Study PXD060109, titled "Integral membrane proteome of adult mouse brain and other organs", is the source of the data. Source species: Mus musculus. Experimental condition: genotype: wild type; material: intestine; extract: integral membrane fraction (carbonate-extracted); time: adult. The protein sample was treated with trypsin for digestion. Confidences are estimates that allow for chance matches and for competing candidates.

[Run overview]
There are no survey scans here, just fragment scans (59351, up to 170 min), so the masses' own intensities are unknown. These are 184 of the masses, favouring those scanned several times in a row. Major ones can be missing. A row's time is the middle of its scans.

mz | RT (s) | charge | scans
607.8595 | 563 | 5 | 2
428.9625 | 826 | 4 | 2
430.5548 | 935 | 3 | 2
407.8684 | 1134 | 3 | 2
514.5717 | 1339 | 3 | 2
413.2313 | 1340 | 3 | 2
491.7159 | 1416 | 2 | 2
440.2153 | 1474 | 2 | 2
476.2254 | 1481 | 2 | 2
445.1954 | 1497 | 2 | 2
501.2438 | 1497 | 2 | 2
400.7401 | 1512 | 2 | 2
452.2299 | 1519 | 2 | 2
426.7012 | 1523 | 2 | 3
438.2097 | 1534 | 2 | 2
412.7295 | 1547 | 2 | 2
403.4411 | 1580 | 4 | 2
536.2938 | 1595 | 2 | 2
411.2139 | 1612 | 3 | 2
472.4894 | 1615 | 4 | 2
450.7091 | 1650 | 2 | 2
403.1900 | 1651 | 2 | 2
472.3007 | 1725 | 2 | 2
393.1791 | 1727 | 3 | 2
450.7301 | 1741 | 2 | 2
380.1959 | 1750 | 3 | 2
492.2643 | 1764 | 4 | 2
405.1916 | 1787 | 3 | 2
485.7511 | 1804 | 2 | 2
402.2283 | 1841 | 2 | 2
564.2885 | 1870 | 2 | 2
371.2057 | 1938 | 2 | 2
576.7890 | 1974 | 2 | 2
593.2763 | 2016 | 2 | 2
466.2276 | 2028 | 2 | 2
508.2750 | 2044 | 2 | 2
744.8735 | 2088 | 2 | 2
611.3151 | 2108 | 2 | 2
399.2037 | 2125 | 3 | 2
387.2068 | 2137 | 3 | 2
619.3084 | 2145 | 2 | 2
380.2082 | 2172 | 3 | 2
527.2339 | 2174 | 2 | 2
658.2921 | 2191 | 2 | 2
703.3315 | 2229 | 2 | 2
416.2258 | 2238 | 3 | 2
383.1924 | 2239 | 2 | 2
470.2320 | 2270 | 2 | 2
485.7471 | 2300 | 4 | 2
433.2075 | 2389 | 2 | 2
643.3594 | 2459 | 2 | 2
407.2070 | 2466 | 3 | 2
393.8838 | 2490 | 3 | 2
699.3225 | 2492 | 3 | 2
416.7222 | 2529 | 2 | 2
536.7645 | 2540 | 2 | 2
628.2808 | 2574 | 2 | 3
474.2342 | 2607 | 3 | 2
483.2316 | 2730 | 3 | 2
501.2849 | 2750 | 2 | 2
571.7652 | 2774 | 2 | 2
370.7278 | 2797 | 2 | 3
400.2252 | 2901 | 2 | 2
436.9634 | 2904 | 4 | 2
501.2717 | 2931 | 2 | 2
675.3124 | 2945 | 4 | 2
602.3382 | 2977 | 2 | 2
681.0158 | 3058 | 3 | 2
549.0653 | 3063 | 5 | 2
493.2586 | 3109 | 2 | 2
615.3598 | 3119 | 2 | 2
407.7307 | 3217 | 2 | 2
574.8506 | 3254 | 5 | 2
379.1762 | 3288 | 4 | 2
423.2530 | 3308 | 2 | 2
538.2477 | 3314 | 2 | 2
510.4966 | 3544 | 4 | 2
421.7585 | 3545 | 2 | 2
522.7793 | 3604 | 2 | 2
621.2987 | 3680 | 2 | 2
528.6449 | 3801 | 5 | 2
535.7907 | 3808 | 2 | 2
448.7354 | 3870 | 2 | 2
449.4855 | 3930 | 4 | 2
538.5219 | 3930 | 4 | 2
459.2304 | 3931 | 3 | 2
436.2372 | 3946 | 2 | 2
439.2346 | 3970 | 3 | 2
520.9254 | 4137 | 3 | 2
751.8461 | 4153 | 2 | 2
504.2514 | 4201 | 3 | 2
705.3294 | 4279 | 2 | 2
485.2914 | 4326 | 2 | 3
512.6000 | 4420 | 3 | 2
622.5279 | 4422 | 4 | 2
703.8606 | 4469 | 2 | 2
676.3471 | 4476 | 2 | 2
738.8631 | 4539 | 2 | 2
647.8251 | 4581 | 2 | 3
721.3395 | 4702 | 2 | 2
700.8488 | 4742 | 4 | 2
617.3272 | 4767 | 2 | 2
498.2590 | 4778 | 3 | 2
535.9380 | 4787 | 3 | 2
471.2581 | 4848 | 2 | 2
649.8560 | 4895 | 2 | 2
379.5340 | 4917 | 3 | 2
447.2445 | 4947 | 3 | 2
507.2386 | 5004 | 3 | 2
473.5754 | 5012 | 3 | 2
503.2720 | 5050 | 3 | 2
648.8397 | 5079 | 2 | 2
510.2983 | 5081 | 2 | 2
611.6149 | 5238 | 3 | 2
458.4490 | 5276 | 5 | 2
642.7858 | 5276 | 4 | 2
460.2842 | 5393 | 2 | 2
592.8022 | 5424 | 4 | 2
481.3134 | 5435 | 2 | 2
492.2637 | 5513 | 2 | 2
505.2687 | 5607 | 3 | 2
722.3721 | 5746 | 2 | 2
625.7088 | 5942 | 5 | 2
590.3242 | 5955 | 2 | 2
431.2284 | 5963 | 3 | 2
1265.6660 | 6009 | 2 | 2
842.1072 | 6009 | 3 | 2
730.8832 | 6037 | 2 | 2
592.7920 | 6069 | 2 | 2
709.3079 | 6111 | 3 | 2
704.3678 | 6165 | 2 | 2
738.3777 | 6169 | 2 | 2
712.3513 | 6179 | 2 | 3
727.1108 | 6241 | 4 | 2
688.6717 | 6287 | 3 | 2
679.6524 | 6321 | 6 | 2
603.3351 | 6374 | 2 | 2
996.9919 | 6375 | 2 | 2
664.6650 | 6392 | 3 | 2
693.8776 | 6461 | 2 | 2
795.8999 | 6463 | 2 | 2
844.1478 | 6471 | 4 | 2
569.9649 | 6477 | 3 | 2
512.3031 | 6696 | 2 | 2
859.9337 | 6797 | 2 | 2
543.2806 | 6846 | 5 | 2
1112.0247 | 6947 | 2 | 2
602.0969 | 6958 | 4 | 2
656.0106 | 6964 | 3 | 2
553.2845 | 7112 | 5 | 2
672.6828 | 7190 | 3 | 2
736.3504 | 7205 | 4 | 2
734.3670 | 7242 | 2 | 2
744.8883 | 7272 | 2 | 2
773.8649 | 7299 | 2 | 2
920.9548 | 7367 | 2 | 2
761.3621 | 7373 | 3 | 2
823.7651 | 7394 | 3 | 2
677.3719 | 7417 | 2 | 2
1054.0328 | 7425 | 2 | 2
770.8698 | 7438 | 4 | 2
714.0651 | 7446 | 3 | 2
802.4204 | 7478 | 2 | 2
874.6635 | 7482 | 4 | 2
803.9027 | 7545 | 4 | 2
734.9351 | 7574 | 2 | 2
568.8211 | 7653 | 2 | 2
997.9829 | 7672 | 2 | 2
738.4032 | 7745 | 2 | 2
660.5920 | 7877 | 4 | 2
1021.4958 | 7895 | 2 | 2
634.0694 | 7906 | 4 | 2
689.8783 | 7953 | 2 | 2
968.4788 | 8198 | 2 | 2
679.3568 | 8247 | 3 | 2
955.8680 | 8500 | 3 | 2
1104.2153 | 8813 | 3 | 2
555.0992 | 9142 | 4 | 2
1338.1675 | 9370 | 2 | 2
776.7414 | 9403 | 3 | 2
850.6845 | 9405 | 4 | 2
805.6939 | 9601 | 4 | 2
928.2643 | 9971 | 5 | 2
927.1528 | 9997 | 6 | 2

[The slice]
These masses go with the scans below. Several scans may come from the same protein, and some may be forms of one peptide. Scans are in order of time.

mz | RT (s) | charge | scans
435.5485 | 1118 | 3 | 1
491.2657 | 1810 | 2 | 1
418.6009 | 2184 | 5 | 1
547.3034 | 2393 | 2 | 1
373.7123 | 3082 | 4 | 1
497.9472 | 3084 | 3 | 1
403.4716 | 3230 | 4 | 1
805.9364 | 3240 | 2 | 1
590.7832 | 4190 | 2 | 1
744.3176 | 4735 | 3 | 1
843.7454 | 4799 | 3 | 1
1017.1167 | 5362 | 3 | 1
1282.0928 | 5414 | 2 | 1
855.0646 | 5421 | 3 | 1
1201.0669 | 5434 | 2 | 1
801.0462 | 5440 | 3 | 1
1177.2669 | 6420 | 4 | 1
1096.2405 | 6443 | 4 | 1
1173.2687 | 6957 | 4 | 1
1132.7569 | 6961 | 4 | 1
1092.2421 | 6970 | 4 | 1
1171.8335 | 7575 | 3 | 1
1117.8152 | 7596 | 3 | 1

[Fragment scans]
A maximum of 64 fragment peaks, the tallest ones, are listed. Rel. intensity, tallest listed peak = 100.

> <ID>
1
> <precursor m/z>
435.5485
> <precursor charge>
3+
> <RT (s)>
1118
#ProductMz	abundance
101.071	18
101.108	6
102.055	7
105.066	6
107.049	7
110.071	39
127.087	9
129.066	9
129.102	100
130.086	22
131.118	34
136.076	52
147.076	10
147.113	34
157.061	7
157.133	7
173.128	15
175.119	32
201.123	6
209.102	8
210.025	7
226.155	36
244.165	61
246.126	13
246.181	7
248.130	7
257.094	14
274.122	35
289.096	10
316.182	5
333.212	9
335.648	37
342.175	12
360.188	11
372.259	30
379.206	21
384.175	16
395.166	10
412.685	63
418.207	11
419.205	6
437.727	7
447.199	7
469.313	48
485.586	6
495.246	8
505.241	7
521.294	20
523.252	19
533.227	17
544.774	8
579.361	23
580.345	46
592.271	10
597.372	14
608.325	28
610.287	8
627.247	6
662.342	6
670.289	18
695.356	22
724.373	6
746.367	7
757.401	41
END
Leading candidate: KSGSYSSSSTSVK (prob. 0.99)
Source protein: Proteinase-activated receptor 2 (F2rl1, P55086)
Peaks accounted for:
- 101.11: a1
- 129.10: y1-H2O
- 130.09: y1-NH3
- 136.08: imm Y
- 147.11: y1
- 246.18: y2
- 316.18: y3-NH3
- 333.21: y3
- 342.18: b4-H2O
- 360.19: b4
- 505.24: b5-H2O
- 521.29: y5
- 523.25: b5
- 592.27: b6-H2O
- 608.33: y6
- 610.29: b6
- 695.36: y7
Further peaks fit a co-eluting peptide: LC(+57.02)QPKPK, 2+, precursor 435.75. Ions: y2 244.17, b2 274.12, y3 372.26, y4 469.31, y5 597.37, y6 757.40

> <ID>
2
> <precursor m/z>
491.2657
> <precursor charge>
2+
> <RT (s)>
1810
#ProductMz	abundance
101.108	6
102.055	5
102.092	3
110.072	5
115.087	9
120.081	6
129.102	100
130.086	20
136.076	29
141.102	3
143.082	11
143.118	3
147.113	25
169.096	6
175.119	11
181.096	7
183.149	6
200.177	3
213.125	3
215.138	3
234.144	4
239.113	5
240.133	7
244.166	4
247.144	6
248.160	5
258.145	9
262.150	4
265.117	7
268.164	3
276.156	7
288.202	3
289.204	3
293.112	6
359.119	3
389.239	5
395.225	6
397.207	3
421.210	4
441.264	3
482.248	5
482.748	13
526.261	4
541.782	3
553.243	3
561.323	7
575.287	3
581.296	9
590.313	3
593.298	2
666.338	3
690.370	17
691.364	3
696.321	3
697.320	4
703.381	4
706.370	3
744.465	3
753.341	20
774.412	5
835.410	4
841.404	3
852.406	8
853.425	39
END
Leading candidate: KYEATLEK (prob. 0.99)
Source protein: Albumin (Alb, P07724)
Peaks accounted for:
- 101.11: a1
- 102.06: imm E
- 129.10: y1-H2O
- 130.09: y1-NH3
- 136.08: imm Y
- 147.11: y1
- 258.15: y2-H2O
- 276.16: y2
- 389.24: y3
- 421.21: b3
- 482.75: precursor-NH3^2
- 561.32: y5
- 575.29: b5-H2O
- 593.30: b5
- 690.37: y6
- 706.37: b6
- 835.41: b7
- 853.43: y7

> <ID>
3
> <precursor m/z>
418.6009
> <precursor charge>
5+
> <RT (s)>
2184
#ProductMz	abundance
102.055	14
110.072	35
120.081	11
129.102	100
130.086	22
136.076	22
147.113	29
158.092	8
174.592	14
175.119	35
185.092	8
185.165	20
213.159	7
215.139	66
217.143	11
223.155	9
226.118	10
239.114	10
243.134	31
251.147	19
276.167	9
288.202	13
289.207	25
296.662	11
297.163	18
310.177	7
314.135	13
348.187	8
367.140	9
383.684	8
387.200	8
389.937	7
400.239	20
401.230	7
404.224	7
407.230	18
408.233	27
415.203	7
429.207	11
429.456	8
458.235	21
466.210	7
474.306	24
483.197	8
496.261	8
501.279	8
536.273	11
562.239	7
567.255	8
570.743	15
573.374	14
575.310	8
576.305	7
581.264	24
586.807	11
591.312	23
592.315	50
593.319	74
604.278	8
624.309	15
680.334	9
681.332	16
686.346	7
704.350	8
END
Leading candidate: no peptide assigned

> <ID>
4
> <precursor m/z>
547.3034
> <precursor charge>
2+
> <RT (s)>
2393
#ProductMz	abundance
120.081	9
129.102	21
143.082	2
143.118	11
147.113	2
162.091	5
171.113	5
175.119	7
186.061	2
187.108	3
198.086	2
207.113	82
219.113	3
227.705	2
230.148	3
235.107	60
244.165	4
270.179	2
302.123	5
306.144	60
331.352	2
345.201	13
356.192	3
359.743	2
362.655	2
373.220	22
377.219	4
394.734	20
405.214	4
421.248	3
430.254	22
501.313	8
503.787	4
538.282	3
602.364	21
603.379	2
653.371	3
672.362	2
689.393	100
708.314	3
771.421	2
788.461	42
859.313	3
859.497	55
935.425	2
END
Leading candidate: SFAVSTKPTR (prob. 0.99)
Source protein: NPC1-like intracellular cholesterol transporter 1 (Npc1l1, Q6T3U4)
Peaks accounted for:
- 120.08: imm F
- 143.12: int(AV-CO)
- 171.11: int(AV)
- 175.12: y1
- 187.11: int(VS)
- 207.11: a2
- 219.11: int(FA)
- 230.15: int(TK)
- 235.11: b2
- 306.14: b3
- 345.20: y6^2
- 356.19: y3-NH3
- 373.22: y3
- 377.22: a4
- 394.73: y7^2
- 405.21: b4
- 421.25: y8-H2O^2
- 430.25: y8^2
- 501.31: y4
- 503.79: y9^2
- 602.36: y5
- 672.36: y6-NH3
- 689.39: y6
- 788.46: y7
- 859.50: y8

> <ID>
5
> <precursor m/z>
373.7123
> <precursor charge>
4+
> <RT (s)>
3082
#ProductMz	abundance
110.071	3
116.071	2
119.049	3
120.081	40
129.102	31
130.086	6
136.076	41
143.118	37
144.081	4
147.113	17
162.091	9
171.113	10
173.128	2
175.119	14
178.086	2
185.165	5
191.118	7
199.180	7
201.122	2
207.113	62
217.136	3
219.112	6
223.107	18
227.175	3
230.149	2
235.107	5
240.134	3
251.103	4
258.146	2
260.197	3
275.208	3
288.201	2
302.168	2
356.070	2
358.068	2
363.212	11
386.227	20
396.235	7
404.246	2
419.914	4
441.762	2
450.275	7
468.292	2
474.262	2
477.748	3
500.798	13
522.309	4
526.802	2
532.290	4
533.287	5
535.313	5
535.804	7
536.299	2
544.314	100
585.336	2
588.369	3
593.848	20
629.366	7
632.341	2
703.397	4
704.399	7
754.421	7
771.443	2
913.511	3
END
Compared with scan 4, this peptide measures about 398.23 Da heavier. Recurring here: that scan's b2 and y1. Shifted by that mass, divided by the ion's charge: scan 4's y3 to 771.44 (y6 here), y6^2 to 544.31 (y9^2 here), y7^2 to 593.85 (y10^2 here), y8^2 to 629.37 (y11^2 here).
Leading candidate: SFAVSTKPTRLER (prob. 0.99)
Source protein: NPC1-like intracellular cholesterol transporter 1 (Npc1l1, Q6T3U4)
Peaks accounted for:
- 120.08: imm F
- 143.12: int(AV-CO)
- 171.11: int(AV)
- 175.12: y1
- 191.12: int(FA-CO)
- 207.11: a2
- 219.11: int(FA)
- 230.15: int(TK)
- 235.11: b2
- 240.13: int(AVS-H2O)
- 258.15: int(AVS)
- 363.21: y9^3
- 386.23: y6^2
- 396.24: y10^3
- 419.91: y11^3
- 441.76: y7-NH3^2
- 450.28: y7^2
- 468.29: int(PTRL)
- 500.80: y8^2
- 535.31: y9-H2O^2
- 535.80: y9-NH3^2
- 544.31: y9^2
- 585.34: y10-NH3^2
- 593.85: y10^2
- 629.37: y11^2
- 754.42: y6-NH3
- 771.44: y6

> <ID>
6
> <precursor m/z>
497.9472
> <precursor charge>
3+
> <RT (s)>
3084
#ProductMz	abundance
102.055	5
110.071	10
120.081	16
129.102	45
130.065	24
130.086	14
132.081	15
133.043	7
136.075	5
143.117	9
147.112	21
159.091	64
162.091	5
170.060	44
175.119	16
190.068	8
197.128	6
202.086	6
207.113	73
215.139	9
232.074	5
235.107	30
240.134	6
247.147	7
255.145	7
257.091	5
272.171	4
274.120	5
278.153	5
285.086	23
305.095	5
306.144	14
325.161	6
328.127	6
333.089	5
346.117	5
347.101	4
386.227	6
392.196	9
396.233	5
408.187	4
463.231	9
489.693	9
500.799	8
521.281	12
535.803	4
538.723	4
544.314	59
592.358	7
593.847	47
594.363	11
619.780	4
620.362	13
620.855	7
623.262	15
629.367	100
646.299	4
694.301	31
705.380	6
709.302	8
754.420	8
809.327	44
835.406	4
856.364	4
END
Same neutral mass as scan 5, in a different charge state and at about the same time. The peaks in common include scan 5's b2, y1, y6^2, y8^2, y9^2, y10^2, y10^3 and y11^2.
Leading candidate: SFAVSTKPTRLER (prob. 0.99)
Source protein: NPC1-like intracellular cholesterol transporter 1 (Npc1l1, Q6T3U4)
Peaks accounted for:
- 102.06: imm E
- 120.08: imm F
- 175.12: y1
- 207.11: a2
- 235.11: b2
- 278.15: a3
- 306.14: b3
- 386.23: y6^2
- 396.23: y10^3
- 500.80: y8^2
- 535.80: y9-NH3^2
- 544.31: y9^2
- 593.85: y10^2
- 620.36: y11-H2O^2
- 620.86: y11-NH3^2
- 629.37: y11^2
- 754.42: y6-NH3

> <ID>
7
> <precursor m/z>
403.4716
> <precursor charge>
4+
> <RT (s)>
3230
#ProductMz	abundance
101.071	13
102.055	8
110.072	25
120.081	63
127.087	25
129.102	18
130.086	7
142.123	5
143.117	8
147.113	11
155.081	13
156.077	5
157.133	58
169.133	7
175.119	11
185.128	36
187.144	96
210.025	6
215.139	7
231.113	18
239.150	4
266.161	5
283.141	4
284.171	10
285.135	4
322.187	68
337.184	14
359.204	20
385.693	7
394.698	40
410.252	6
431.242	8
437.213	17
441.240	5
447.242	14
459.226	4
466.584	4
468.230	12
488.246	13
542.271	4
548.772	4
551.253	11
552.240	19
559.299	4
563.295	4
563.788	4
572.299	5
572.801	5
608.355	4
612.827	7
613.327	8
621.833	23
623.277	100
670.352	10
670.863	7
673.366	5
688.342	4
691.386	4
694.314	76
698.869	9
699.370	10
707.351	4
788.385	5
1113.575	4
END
Leading candidate: TLGPVRPTTEQFHK (prob. 0.99)
Source protein: NPC1-like intracellular cholesterol transporter 1 (Npc1l1, Q6T3U4)
Peaks accounted for:
- 101.07: imm Q
- 102.06: imm E
- 110.07: imm H
- 120.08: imm F
- 129.10: y1-H2O
- 130.09: y1-NH3
- 147.11: y1
- 187.14: a2
- 215.14: b2
- 266.16: y2-H2O
- 284.17: y2
- 410.25: int(GPVR)
- 431.24: y3
- 437.21: y7-NH3^2
- 447.24: y11^3
- 542.27: y4-NH3
- 559.30: y4
- 563.30: y9-H2O^2
- 563.79: y9-NH3^2
- 572.30: y9^2
- 572.80: y9^2 isotope
- 612.83: y10-H2O^2
- 613.33: y10-H2O^2 isotope
- 621.83: y10^2
- 670.35: y11^2
- 688.34: y5
- 698.87: y12^2
- 699.37: y12^2 isotope

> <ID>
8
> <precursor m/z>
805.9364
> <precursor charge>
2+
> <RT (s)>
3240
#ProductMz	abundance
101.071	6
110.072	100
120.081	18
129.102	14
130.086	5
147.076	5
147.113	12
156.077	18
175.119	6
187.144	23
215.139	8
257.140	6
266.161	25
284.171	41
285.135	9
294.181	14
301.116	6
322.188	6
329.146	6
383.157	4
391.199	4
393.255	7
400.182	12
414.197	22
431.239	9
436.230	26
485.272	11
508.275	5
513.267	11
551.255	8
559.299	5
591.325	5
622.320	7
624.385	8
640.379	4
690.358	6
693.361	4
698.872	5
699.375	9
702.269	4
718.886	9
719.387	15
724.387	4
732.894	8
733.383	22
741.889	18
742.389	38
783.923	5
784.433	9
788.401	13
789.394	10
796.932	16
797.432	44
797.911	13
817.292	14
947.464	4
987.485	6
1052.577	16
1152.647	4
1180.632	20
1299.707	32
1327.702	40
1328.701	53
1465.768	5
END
The same neutral mass as scan 7, in a different charge state and at about the same time. Recurring here: that scan's b2, y1, y2, y3, y4 and y12^2.
Leading candidate: TLGPVRPTTEQFHK (prob. 0.99)
Source protein: NPC1-like intracellular cholesterol transporter 1 (Npc1l1, Q6T3U4)
Peaks accounted for:
- 101.07: imm Q
- 110.07: imm H
- 120.08: imm F
- 129.10: y1-H2O
- 130.09: y1-NH3
- 147.11: y1
- 187.14: a2
- 215.14: b2
- 257.14: int(FH-CO)
- 266.16: y2-H2O
- 284.17: y2
- 285.14: int(FH)
- 431.24: y3
- 559.30: y4
- 624.39: b6
- 690.36: y12-NH3^2
- 698.87: y12^2
- 732.89: b13^2
- 789.39: y6
- 796.93: precursor-H2O^2
- 797.43: precursor-NH3^2
- 987.49: y8
- 1052.58: b10
- 1180.63: b11
- 1299.71: a12
- 1327.70: b12
- 1328.70: b12 isotope

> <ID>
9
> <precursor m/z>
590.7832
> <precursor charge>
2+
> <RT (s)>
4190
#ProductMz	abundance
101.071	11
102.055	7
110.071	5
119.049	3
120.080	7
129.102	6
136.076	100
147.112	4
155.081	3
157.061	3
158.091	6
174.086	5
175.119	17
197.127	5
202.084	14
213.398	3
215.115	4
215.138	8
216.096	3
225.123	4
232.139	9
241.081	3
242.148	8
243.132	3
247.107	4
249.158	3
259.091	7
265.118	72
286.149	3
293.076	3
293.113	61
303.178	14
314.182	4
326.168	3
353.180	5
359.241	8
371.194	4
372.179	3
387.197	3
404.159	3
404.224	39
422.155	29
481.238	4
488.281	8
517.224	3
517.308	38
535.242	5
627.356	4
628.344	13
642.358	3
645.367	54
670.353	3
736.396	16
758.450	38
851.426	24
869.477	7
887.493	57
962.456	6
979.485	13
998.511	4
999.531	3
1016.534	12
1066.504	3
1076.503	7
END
Leading candidate: NSQDFTEALR (prob. 0.99)
Source protein: NPC1-like intracellular cholesterol transporter 1 (Npc1l1, Q6T3U4)
Peaks accounted for:
- 101.07: imm Q
- 102.06: imm E
- 120.08: imm F
- 158.09: y1-NH3
- 174.09: a2
- 175.12: y1
- 202.08: b2
- 359.24: y3
- 481.24: y8-H2O^2
- 488.28: y4
- 736.40: y6
- 851.43: y7
- 962.46: y8-NH3
- 979.49: y8
- 1066.50: y9

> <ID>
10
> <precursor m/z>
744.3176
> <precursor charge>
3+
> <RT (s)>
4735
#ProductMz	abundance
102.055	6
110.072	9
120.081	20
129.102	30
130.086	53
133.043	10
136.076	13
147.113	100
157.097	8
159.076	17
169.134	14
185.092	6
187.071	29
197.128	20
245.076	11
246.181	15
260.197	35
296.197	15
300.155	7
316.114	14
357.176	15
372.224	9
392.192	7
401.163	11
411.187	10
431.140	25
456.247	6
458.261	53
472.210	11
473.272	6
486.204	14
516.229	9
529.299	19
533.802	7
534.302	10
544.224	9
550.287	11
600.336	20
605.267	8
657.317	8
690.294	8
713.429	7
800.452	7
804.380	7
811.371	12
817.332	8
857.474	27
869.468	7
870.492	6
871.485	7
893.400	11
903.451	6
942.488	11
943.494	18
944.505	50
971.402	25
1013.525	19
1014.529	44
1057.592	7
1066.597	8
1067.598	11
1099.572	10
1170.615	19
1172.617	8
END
Leading candidate: GPHKDEFC(+57.02)PSTDTSFNC(+47.98)LK (prob. 0.40)
Source protein: NPC1-like intracellular cholesterol transporter 1 (Npc1l1, Q6T3U4), if the peptide is right
Peaks accounted for:
- 102.06: imm E
- 110.07: imm H
- 120.08: imm F
- 129.10: y1-H2O
- 130.09: y1-NH3
- 133.04: imm C(cam)
- 147.11: y1
- 260.20: y2
- 401.16: int(PSTD)
- 411.19: y3
- 486.20: b8^2
- 811.37: b7
- 971.40: b8

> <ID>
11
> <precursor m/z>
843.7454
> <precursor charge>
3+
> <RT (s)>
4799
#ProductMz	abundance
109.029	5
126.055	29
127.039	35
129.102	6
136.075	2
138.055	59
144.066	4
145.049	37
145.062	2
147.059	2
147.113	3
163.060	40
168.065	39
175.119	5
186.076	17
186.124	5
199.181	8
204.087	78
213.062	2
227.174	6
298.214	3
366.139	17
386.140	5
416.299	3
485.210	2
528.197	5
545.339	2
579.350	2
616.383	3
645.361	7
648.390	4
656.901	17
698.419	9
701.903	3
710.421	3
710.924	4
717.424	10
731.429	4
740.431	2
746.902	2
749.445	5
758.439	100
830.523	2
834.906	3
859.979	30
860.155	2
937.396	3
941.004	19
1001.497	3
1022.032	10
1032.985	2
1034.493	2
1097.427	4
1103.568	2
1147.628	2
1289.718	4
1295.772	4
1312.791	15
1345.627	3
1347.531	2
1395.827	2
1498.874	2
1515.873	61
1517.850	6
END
Leading candidate: LLAAN(+1216.42)ITAELRK (prob. 0.90)
Source protein: NPC1-like intracellular cholesterol transporter 1 (Npc1l1, Q6T3U4)
Peaks accounted for:
- 129.10: y1-H2O
- 138.06: oxonium HexNAc fragment
- 144.07: oxonium HexNAc fragment
- 147.11: y1
- 168.07: oxonium HexNAc-2H2O
- 186.08: oxonium HexNAc-H2O
- 199.18: a2
- 204.09: oxonium HexNAc
- 227.17: b2
- 298.21: b3
- 366.14: oxonium HexHexNAc
- 416.30: y3
- 528.20: oxonium Hex2HexNAc
- 545.34: y4
- 579.35: b6-NH3
- 616.38: y5
- 656.90: Y0^2
- 717.42: y6
- 758.44: Y1^2
- 830.52: y7
- 859.98: Y2^2
- 941.00: Y3^2
- 1022.03: Y4^2
- 1312.79: Y0
- 1515.87: Y1

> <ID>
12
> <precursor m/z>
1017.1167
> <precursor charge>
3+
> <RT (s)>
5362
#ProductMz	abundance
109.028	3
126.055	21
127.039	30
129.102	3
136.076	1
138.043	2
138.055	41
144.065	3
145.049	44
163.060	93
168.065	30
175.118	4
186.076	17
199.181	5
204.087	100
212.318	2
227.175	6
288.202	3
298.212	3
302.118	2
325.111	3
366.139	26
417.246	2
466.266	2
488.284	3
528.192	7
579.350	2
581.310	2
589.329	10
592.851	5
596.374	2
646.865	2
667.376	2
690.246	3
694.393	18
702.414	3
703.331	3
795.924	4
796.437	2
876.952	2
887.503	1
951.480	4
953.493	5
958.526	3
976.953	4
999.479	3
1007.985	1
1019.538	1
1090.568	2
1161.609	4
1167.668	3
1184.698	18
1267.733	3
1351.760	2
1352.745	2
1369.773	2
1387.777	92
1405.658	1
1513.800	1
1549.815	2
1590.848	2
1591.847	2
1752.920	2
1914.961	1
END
Leading candidate: LLAAN(+1864.63)ITAELR (prob. 0.90)
Source protein: NPC1-like intracellular cholesterol transporter 1 (Npc1l1, Q6T3U4)
Peaks accounted for:
- 138.06: oxonium HexNAc fragment
- 144.07: oxonium HexNAc fragment
- 168.07: oxonium HexNAc-2H2O
- 175.12: y1
- 186.08: oxonium HexNAc-H2O
- 199.18: a2
- 204.09: oxonium HexNAc
- 227.18: b2
- 288.20: y2
- 298.21: b3
- 366.14: oxonium HexHexNAc
- 417.25: y3
- 466.27: b5-NH3
- 488.28: y4
- 528.19: oxonium Hex2HexNAc
- 579.35: b6-NH3
- 589.33: y5
- 592.85: Y0^2
- 596.37: b6
- 694.39: Y1^2
- 702.41: y6
- 795.92: Y2^2
- 876.95: Y3^2
- 887.50: y8
- 958.53: y9
- 1184.70: Y0
- 1387.78: Y1
- 1590.85: Y2
- 1591.85: Y2 isotope
- 1752.92: Y3
- 1914.96: Y4

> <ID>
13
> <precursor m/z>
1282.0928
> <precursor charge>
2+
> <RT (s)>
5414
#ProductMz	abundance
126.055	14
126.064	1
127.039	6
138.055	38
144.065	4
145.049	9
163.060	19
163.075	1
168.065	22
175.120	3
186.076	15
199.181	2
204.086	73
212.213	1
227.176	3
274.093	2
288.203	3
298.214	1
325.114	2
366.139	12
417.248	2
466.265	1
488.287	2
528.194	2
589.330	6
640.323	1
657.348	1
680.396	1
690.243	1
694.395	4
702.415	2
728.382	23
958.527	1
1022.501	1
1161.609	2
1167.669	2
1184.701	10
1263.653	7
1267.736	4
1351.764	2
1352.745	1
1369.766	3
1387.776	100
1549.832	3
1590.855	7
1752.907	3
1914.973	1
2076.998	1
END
Leading candidate: LLAAN(+1378.48)ITAELR (prob. 0.90)
Source protein: NPC1-like intracellular cholesterol transporter 1 (Npc1l1, Q6T3U4)
Peaks accounted for:
- 138.06: oxonium HexNAc fragment
- 144.07: oxonium HexNAc fragment
- 168.07: oxonium HexNAc-2H2O
- 175.12: y1
- 186.08: oxonium HexNAc-H2O
- 199.18: a2
- 204.09: oxonium HexNAc
- 227.18: b2
- 288.20: y2
- 298.21: b3
- 366.14: oxonium HexHexNAc
- 417.25: y3
- 466.27: b5-NH3
- 488.29: y4
- 528.19: oxonium Hex2HexNAc
- 589.33: y5
- 680.40: b7-NH3
- 694.40: Y1^2
- 702.42: y6
- 958.53: y9
- 1184.70: Y0
- 1387.78: Y1
- 1590.86: Y2
- 1752.91: Y3
- 1914.97: Y4
- 2077.00: Y5

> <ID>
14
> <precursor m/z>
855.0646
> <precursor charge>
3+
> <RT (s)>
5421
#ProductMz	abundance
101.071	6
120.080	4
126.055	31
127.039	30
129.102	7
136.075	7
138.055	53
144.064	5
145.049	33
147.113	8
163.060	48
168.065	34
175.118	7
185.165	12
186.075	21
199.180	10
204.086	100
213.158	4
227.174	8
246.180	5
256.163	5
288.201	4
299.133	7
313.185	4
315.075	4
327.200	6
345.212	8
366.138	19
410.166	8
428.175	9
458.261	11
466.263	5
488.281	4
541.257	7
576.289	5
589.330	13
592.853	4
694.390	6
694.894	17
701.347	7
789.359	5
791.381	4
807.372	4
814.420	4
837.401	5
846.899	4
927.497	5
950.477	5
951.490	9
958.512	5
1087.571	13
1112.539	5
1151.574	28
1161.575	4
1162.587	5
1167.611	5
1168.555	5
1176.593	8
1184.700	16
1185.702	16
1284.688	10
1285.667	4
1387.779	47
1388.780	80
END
Leading candidate: LLAAN(+1378.48)ITAELR (prob. 0.90)
Source protein: NPC1-like intracellular cholesterol transporter 1 (Npc1l1, Q6T3U4)
Peaks accounted for:
- 138.06: oxonium HexNAc fragment
- 144.06: oxonium HexNAc fragment
- 168.07: oxonium HexNAc-2H2O
- 175.12: y1
- 186.08: oxonium HexNAc-H2O
- 199.18: a2
- 204.09: oxonium HexNAc
- 227.17: b2
- 256.16: int(LAA)
- 288.20: y2
- 366.14: oxonium HexHexNAc
- 466.26: b5-NH3
- 488.28: y4
- 589.33: y5
- 592.85: Y0^2
- 694.39: Y1^2
- 1184.70: Y0
- 1185.70: Y0 isotope
- 1387.78: Y1

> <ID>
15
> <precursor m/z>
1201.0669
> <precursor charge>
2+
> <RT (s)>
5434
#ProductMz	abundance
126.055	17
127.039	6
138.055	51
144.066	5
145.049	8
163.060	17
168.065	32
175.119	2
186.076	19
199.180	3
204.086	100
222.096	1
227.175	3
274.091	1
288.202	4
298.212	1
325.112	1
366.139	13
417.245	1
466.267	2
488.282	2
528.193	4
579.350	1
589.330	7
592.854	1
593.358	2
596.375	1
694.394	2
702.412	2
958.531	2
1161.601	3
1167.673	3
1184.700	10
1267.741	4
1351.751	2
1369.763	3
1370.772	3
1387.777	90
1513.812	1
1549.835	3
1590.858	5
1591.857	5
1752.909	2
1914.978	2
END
Leading candidate: LLAAN(+1216.42)ITAELR (prob. 0.90)
Source protein: NPC1-like intracellular cholesterol transporter 1 (Npc1l1, Q6T3U4)
Peaks accounted for:
- 138.06: oxonium HexNAc fragment
- 144.07: oxonium HexNAc fragment
- 168.07: oxonium HexNAc-2H2O
- 175.12: y1
- 186.08: oxonium HexNAc-H2O
- 199.18: a2
- 204.09: oxonium HexNAc
- 227.18: b2
- 288.20: y2
- 298.21: b3
- 366.14: oxonium HexHexNAc
- 417.25: y3
- 466.27: b5-NH3
- 488.28: y4
- 528.19: oxonium Hex2HexNAc
- 579.35: b6-NH3
- 589.33: y5
- 592.85: Y0^2
- 593.36: Y0^2 isotope
- 596.38: b6
- 694.39: Y1^2
- 702.41: y6
- 958.53: y9
- 1184.70: Y0
- 1387.78: Y1
- 1590.86: Y2
- 1591.86: Y2 isotope
- 1752.91: Y3

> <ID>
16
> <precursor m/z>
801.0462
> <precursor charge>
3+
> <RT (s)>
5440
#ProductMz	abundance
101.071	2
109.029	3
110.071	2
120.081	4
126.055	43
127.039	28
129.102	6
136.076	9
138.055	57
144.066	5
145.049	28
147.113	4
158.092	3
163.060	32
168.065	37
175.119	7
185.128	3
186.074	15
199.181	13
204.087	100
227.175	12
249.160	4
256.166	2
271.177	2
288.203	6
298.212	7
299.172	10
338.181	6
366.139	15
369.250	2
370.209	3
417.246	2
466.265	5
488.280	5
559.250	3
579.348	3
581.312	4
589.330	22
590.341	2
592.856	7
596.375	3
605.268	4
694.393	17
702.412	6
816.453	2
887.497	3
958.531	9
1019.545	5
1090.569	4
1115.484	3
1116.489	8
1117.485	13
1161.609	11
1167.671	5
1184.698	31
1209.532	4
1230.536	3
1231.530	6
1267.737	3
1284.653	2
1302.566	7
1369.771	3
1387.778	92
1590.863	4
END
Leading candidate: LLAAN(+1216.42)ITAELR (prob. 0.90)
Source protein: NPC1-like intracellular cholesterol transporter 1 (Npc1l1, Q6T3U4)
Peaks accounted for:
- 138.06: oxonium HexNAc fragment
- 144.07: oxonium HexNAc fragment
- 158.09: y1-NH3
- 168.07: oxonium HexNAc-2H2O
- 175.12: y1
- 185.13: int(LA)
- 186.07: oxonium HexNAc-H2O
- 199.18: a2
- 204.09: oxonium HexNAc
- 227.18: b2
- 256.17: int(LAA)
- 271.18: y2-NH3
- 288.20: y2
- 298.21: b3
- 299.17: int(ANI)
- 366.14: oxonium HexHexNAc
- 369.25: b4
- 370.21: int(LAAN)
- 417.25: y3
- 466.27: b5-NH3
- 488.28: y4
- 579.35: b6-NH3
- 589.33: y5
- 592.86: Y0^2
- 596.38: b6
- 694.39: Y1^2
- 702.41: y6
- 816.45: y7
- 887.50: y8
- 958.53: y9
- 1184.70: Y0
- 1387.78: Y1
- 1590.86: Y2

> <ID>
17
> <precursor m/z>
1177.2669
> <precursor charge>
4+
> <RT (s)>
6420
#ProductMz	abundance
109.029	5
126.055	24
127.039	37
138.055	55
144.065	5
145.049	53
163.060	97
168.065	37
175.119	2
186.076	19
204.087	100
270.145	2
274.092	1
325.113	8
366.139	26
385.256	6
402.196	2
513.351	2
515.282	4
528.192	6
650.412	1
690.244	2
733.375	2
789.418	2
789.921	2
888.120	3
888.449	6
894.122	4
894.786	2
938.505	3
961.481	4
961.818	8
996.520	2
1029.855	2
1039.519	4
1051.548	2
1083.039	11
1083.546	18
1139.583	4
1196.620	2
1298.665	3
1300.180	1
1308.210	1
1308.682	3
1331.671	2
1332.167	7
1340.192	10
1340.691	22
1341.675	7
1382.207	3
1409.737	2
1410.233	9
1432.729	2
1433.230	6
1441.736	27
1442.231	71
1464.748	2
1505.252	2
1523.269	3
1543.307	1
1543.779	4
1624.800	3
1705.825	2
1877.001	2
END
Leading candidate: TSVN(+2026.69)LSSDGQIIASQFM(+15.99)AYHKPLR (prob. 0.90)
Source protein: NPC1-like intracellular cholesterol transporter 1 (Npc1l1, Q6T3U4)
Peaks accounted for:
- 138.06: oxonium HexNAc fragment
- 144.07: oxonium HexNAc fragment
- 168.07: oxonium HexNAc-2H2O
- 175.12: y1
- 186.08: oxonium HexNAc-H2O
- 204.09: oxonium HexNAc
- 270.15: b3-H2O
- 366.14: oxonium HexHexNAc
- 385.26: y3
- 402.20: b4
- 513.35: y4
- 515.28: b5
- 528.19: oxonium Hex2HexNAc
- 650.41: y5
- 789.42: y13^2
- 789.92: y13^2 isotope
- 938.51: y16^2
- 961.48: Y1^3
- 961.82: Y1^3 isotope
- 1039.52: y18^2
- 1083.04: y19^2
- 1083.55: y19^2 isotope
- 1139.58: y20^2
- 1196.62: y21^2
- 1340.19: Y0^2
- 1340.69: Y0^2 isotope
- 1441.74: Y1^2
- 1442.23: Y1^2 isotope
- 1464.75: y12

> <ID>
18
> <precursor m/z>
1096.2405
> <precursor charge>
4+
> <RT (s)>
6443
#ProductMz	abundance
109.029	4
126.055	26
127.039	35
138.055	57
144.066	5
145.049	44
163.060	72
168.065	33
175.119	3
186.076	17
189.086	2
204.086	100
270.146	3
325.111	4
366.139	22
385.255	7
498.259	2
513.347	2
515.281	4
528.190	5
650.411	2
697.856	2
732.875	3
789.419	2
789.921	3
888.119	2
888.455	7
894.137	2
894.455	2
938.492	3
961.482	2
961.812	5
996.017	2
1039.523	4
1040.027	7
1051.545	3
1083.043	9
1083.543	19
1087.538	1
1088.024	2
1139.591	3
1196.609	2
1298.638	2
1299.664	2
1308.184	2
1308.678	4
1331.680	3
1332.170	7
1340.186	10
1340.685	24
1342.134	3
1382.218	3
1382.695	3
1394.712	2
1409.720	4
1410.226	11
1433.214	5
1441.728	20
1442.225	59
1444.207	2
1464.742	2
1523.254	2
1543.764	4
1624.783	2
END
Leading candidate: TSVN(+1702.58)LSSDGQIIASQFM(+15.99)AYHKPLR (prob. 0.90)
Source protein: NPC1-like intracellular cholesterol transporter 1 (Npc1l1, Q6T3U4)
Peaks accounted for:
- 138.06: oxonium HexNAc fragment
- 144.07: oxonium HexNAc fragment
- 168.07: oxonium HexNAc-2H2O
- 175.12: y1
- 186.08: oxonium HexNAc-H2O
- 189.09: b2
- 204.09: oxonium HexNAc
- 270.15: b3-H2O
- 366.14: oxonium HexHexNAc
- 385.26: y3
- 498.26: b5-NH3
- 513.35: y4
- 515.28: b5
- 528.19: oxonium Hex2HexNAc
- 650.41: y5
- 732.88: y12^2
- 789.42: y13^2
- 789.92: y13^2 isotope
- 938.49: y16^2
- 961.48: Y1^3
- 961.81: Y1^3 isotope
- 996.02: y17^2
- 1039.52: y18^2
- 1040.03: y18^2 isotope
- 1083.04: y19^2
- 1083.54: y19^2 isotope
- 1139.59: y20^2
- 1196.61: y21^2
- 1340.19: Y0^2
- 1340.69: Y0^2 isotope
- 1441.73: Y1^2
- 1442.23: Y1^2 isotope
- 1464.74: y12

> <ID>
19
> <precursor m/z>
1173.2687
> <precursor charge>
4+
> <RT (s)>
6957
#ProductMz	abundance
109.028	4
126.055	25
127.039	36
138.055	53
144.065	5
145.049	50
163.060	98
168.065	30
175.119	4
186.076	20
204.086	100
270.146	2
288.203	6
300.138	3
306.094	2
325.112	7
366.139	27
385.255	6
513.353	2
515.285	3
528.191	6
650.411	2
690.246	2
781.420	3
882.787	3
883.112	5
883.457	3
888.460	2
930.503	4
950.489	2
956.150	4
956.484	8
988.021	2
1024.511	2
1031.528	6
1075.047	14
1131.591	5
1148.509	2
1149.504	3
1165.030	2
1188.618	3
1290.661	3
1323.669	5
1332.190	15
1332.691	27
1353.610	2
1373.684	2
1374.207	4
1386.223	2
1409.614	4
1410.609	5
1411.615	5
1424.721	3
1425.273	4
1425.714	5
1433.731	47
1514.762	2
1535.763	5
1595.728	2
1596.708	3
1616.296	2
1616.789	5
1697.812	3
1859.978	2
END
Leading candidate: TSVN(+2026.69)LSSDGQIIASQFMAYHKPLR (prob. 0.90)
Source protein: NPC1-like intracellular cholesterol transporter 1 (Npc1l1, Q6T3U4)
Peaks accounted for:
- 138.06: oxonium HexNAc fragment
- 144.07: oxonium HexNAc fragment
- 168.07: oxonium HexNAc-2H2O
- 175.12: y1
- 186.08: oxonium HexNAc-H2O
- 204.09: oxonium HexNAc
- 270.15: b3-H2O
- 288.20: y2
- 366.14: oxonium HexHexNAc
- 385.26: y3
- 513.35: y4
- 515.29: b5
- 528.19: oxonium Hex2HexNAc
- 650.41: y5
- 781.42: y13^2
- 888.46: Y0^3
- 930.50: y16^2
- 956.15: Y1^3
- 956.48: Y1^3 isotope
- 988.02: y17^2
- 1031.53: y18^2
- 1075.05: y19^2
- 1131.59: y20^2
- 1188.62: y21^2
- 1290.66: y10
- 1332.19: Y0^2
- 1332.69: Y0^2 isotope
- 1373.68: b14
- 1433.73: Y1^2
- 1616.30: Y3^2
- 1616.79: Y3^2 isotope
- 1859.98: y16

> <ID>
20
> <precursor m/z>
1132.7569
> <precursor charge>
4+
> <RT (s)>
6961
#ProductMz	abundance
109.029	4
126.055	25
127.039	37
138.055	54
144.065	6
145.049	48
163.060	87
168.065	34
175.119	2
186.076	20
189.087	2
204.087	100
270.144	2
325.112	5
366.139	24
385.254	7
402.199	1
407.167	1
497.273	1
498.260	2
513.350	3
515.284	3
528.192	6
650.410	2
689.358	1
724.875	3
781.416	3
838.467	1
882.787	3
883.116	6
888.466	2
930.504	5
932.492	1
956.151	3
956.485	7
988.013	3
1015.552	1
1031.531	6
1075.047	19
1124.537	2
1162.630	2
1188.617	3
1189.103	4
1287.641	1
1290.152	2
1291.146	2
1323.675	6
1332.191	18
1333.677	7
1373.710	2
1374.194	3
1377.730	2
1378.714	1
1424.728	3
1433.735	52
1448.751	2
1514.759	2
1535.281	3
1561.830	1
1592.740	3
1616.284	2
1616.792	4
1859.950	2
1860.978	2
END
Leading candidate: TSVN(+1864.63)LSSDGQIIASQFMAYHKPLR (prob. 0.90)
Source protein: NPC1-like intracellular cholesterol transporter 1 (Npc1l1, Q6T3U4)
Peaks accounted for:
- 138.06: oxonium HexNAc fragment
- 144.07: oxonium HexNAc fragment
- 168.07: oxonium HexNAc-2H2O
- 175.12: y1
- 186.08: oxonium HexNAc-H2O
- 189.09: b2
- 204.09: oxonium HexNAc
- 270.14: b3-H2O
- 366.14: oxonium HexHexNAc
- 385.25: y3
- 402.20: b4
- 497.27: b5-H2O
- 498.26: b5-NH3
- 513.35: y4
- 515.28: b5
- 528.19: oxonium Hex2HexNAc
- 650.41: y5
- 724.88: y12^2
- 781.42: y13^2
- 888.47: Y0^3
- 930.50: y16^2
- 956.15: Y1^3
- 956.49: Y1^3 isotope
- 988.01: y17^2
- 1015.55: y8
- 1031.53: y18^2
- 1075.05: y19^2
- 1162.63: y9
- 1188.62: y21^2
- 1332.19: Y0^2
- 1373.71: b14
- 1433.74: Y1^2
- 1448.75: y12
- 1535.28: Y2^2
- 1561.83: y13
- 1616.28: Y3^2
- 1616.79: Y3^2 isotope

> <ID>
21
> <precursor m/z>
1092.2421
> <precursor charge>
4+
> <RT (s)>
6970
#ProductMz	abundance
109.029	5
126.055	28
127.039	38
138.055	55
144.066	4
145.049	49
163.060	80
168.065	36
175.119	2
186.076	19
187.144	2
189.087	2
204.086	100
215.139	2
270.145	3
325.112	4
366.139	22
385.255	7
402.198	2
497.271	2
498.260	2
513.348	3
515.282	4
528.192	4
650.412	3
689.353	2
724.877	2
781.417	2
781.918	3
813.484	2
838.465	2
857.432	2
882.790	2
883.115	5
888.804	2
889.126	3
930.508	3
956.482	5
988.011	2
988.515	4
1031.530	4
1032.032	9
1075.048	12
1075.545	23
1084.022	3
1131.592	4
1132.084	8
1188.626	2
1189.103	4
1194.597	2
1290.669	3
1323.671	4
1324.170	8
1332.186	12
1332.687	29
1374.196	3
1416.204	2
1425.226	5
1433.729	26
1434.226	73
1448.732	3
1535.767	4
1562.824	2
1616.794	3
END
Leading candidate: TSVN(+1702.58)LSSDGQIIASQFMAYHKPLR (prob. 0.90)
Source protein: NPC1-like intracellular cholesterol transporter 1 (Npc1l1, Q6T3U4)
Peaks accounted for:
- 138.06: oxonium HexNAc fragment
- 144.07: oxonium HexNAc fragment
- 168.07: oxonium HexNAc-2H2O
- 175.12: y1
- 186.08: oxonium HexNAc-H2O
- 189.09: b2
- 204.09: oxonium HexNAc
- 270.15: b3-H2O
- 366.14: oxonium HexHexNAc
- 385.26: y3
- 402.20: b4
- 497.27: b5-H2O
- 498.26: b5-NH3
- 513.35: y4
- 515.28: b5
- 528.19: oxonium Hex2HexNAc
- 650.41: y5
- 689.35: b7
- 724.88: y12^2
- 781.42: y13^2
- 781.92: y13^2 isotope
- 813.48: y6
- 930.51: y16^2
- 988.01: y17^2
- 988.52: y17^2 isotope
- 1031.53: y18^2
- 1032.03: y18^2 isotope
- 1075.05: y19^2
- 1075.55: y19^2 isotope
- 1131.59: y20^2
- 1132.08: y20^2 isotope
- 1188.63: y21^2
- 1290.67: y10
- 1332.19: Y0^2
- 1332.69: Y0^2 isotope
- 1433.73: Y1^2
- 1434.23: Y1^2 isotope
- 1448.73: y12

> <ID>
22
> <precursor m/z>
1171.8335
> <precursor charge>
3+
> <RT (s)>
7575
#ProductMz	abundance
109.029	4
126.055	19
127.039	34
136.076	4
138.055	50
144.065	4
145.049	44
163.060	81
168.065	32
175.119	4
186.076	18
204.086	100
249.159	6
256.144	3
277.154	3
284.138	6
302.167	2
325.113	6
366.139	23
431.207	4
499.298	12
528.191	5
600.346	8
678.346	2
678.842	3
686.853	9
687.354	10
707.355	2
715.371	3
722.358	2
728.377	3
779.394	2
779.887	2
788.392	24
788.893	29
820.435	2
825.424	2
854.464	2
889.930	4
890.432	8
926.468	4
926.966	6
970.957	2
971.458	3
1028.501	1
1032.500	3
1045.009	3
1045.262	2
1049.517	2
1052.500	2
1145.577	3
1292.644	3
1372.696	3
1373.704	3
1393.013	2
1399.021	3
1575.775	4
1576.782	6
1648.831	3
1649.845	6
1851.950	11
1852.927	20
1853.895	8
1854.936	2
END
Leading candidate: YLPWFLN(+1864.63)DTPNIR (prob. 0.90)
Source protein: NPC1-like intracellular cholesterol transporter 1 (Npc1l1, Q6T3U4)
Peaks accounted for:
- 136.08: imm Y
- 138.06: oxonium HexNAc fragment
- 144.07: oxonium HexNAc fragment
- 168.07: oxonium HexNAc-2H2O
- 175.12: y1
- 186.08: oxonium HexNAc-H2O
- 204.09: oxonium HexNAc
- 249.16: a2
- 256.14: int(PW-CO)
- 277.15: b2
- 284.14: int(PW)
- 366.14: oxonium HexHexNAc
- 431.21: int(PWF)
- 499.30: y4
- 528.19: oxonium Hex2HexNAc
- 600.35: y5
- 678.35: y11-NH3^2
- 686.85: y11^2
- 687.35: y11^2 isotope
- 707.36: b5
- 715.37: y6
- 820.44: b6
- 926.47: Y1^2
- 926.97: Y1^2 isotope
- 1049.52: b8
- 1372.70: y11
- 1373.70: y11 isotope
- 1648.83: Y0
- 1649.85: Y0 isotope

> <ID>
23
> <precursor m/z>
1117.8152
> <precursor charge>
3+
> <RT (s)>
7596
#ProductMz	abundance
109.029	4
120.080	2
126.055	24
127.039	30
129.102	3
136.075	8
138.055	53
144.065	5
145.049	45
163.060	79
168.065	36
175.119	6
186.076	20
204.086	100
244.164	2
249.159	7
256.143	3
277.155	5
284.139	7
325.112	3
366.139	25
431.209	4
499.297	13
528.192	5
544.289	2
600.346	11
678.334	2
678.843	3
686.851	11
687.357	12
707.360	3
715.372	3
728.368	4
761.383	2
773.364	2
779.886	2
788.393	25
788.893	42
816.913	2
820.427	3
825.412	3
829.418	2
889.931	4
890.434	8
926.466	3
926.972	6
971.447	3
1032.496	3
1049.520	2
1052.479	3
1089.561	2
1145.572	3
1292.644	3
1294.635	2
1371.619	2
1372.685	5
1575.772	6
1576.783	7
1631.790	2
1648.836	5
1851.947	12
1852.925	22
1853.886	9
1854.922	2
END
Leading candidate: YLPWFLN(+1702.58)DTPNIR (prob. 0.90)
Source protein: NPC1-like intracellular cholesterol transporter 1 (Npc1l1, Q6T3U4)
Peaks accounted for:
- 120.08: imm F
- 136.08: imm Y
- 138.06: oxonium HexNAc fragment
- 144.07: oxonium HexNAc fragment
- 168.07: oxonium HexNAc-2H2O
- 175.12: y1
- 186.08: oxonium HexNAc-H2O
- 204.09: oxonium HexNAc
- 249.16: a2
- 256.14: int(PW-CO)
- 277.16: b2
- 284.14: int(PW)
- 366.14: oxonium HexHexNAc
- 431.21: int(PWF)
- 499.30: y4
- 528.19: oxonium Hex2HexNAc
- 544.29: int(LPWF)
- 600.35: y5
- 678.33: y11-NH3^2
- 686.85: y11^2
- 687.36: y11^2 isotope
- 707.36: b5
- 715.37: y6
- 773.36: int(PWFLND)
- 820.43: b6
- 829.42: y7
- 926.47: Y1^2
- 926.97: Y1^2 isotope
- 1032.50: b8-NH3
- 1049.52: b8
- 1089.56: y9
- 1372.69: y11
- 1648.84: Y0
- 1851.95: Y1

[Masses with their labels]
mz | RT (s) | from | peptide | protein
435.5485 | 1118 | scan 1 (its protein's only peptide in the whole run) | KSGSYSSSSTSVK | F2rl1 (rests on one peptide)
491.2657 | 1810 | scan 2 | KYEATLEK | Alb
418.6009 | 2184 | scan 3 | unlabelled | -
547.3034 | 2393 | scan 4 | SFAVSTKPTR | Npc1l1
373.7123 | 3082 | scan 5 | SFAVSTKPTRLER | Npc1l1
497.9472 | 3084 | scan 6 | SFAVSTKPTRLER | Npc1l1
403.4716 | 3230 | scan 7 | TLGPVRPTTEQFHK | Npc1l1
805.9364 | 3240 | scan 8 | TLGPVRPTTEQFHK | Npc1l1
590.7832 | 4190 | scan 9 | NSQDFTEALR | Npc1l1
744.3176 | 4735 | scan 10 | GPHKDEFC(+57.02)PSTDTSFNC(+47.98)LK (only a guess) | Npc1l1, if the peptide is right
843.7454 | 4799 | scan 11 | LLAAN(+1216.42)ITAELRK | Npc1l1
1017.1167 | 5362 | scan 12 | LLAAN(+1864.63)ITAELR | Npc1l1
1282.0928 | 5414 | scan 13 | LLAAN(+1378.48)ITAELR | Npc1l1
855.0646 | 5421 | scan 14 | LLAAN(+1378.48)ITAELR | Npc1l1
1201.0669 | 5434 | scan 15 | LLAAN(+1216.42)ITAELR | Npc1l1
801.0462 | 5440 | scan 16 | LLAAN(+1216.42)ITAELR | Npc1l1
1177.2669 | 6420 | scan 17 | TSVN(+2026.69)LSSDGQIIASQFM(+15.99)AYHKPLR | Npc1l1
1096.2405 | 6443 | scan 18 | TSVN(+1702.58)LSSDGQIIASQFM(+15.99)AYHKPLR | Npc1l1
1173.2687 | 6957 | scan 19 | TSVN(+2026.69)LSSDGQIIASQFMAYHKPLR | Npc1l1
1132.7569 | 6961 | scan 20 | TSVN(+1864.63)LSSDGQIIASQFMAYHKPLR | Npc1l1
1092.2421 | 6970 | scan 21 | TSVN(+1702.58)LSSDGQIIASQFMAYHKPLR | Npc1l1
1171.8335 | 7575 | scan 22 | YLPWFLN(+1864.63)DTPNIR | Npc1l1
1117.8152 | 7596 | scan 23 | YLPWFLN(+1702.58)DTPNIR | Npc1l1

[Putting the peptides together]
- Scans 4, 5, 6, 7, 8, 9, 11, 12, 13, 14, 15, 16, 17, 18, 19, 20, 21, 22 and 23: 8 peptides of NPC1-like intracellular cholesterol transporter 1 (Npc1l1, Q6T3U4). These scans cover residues 998-1024, 1035-1068, 1072-1083 and 1189-1201 of its 1333 residues. Scan 10 may belong here too.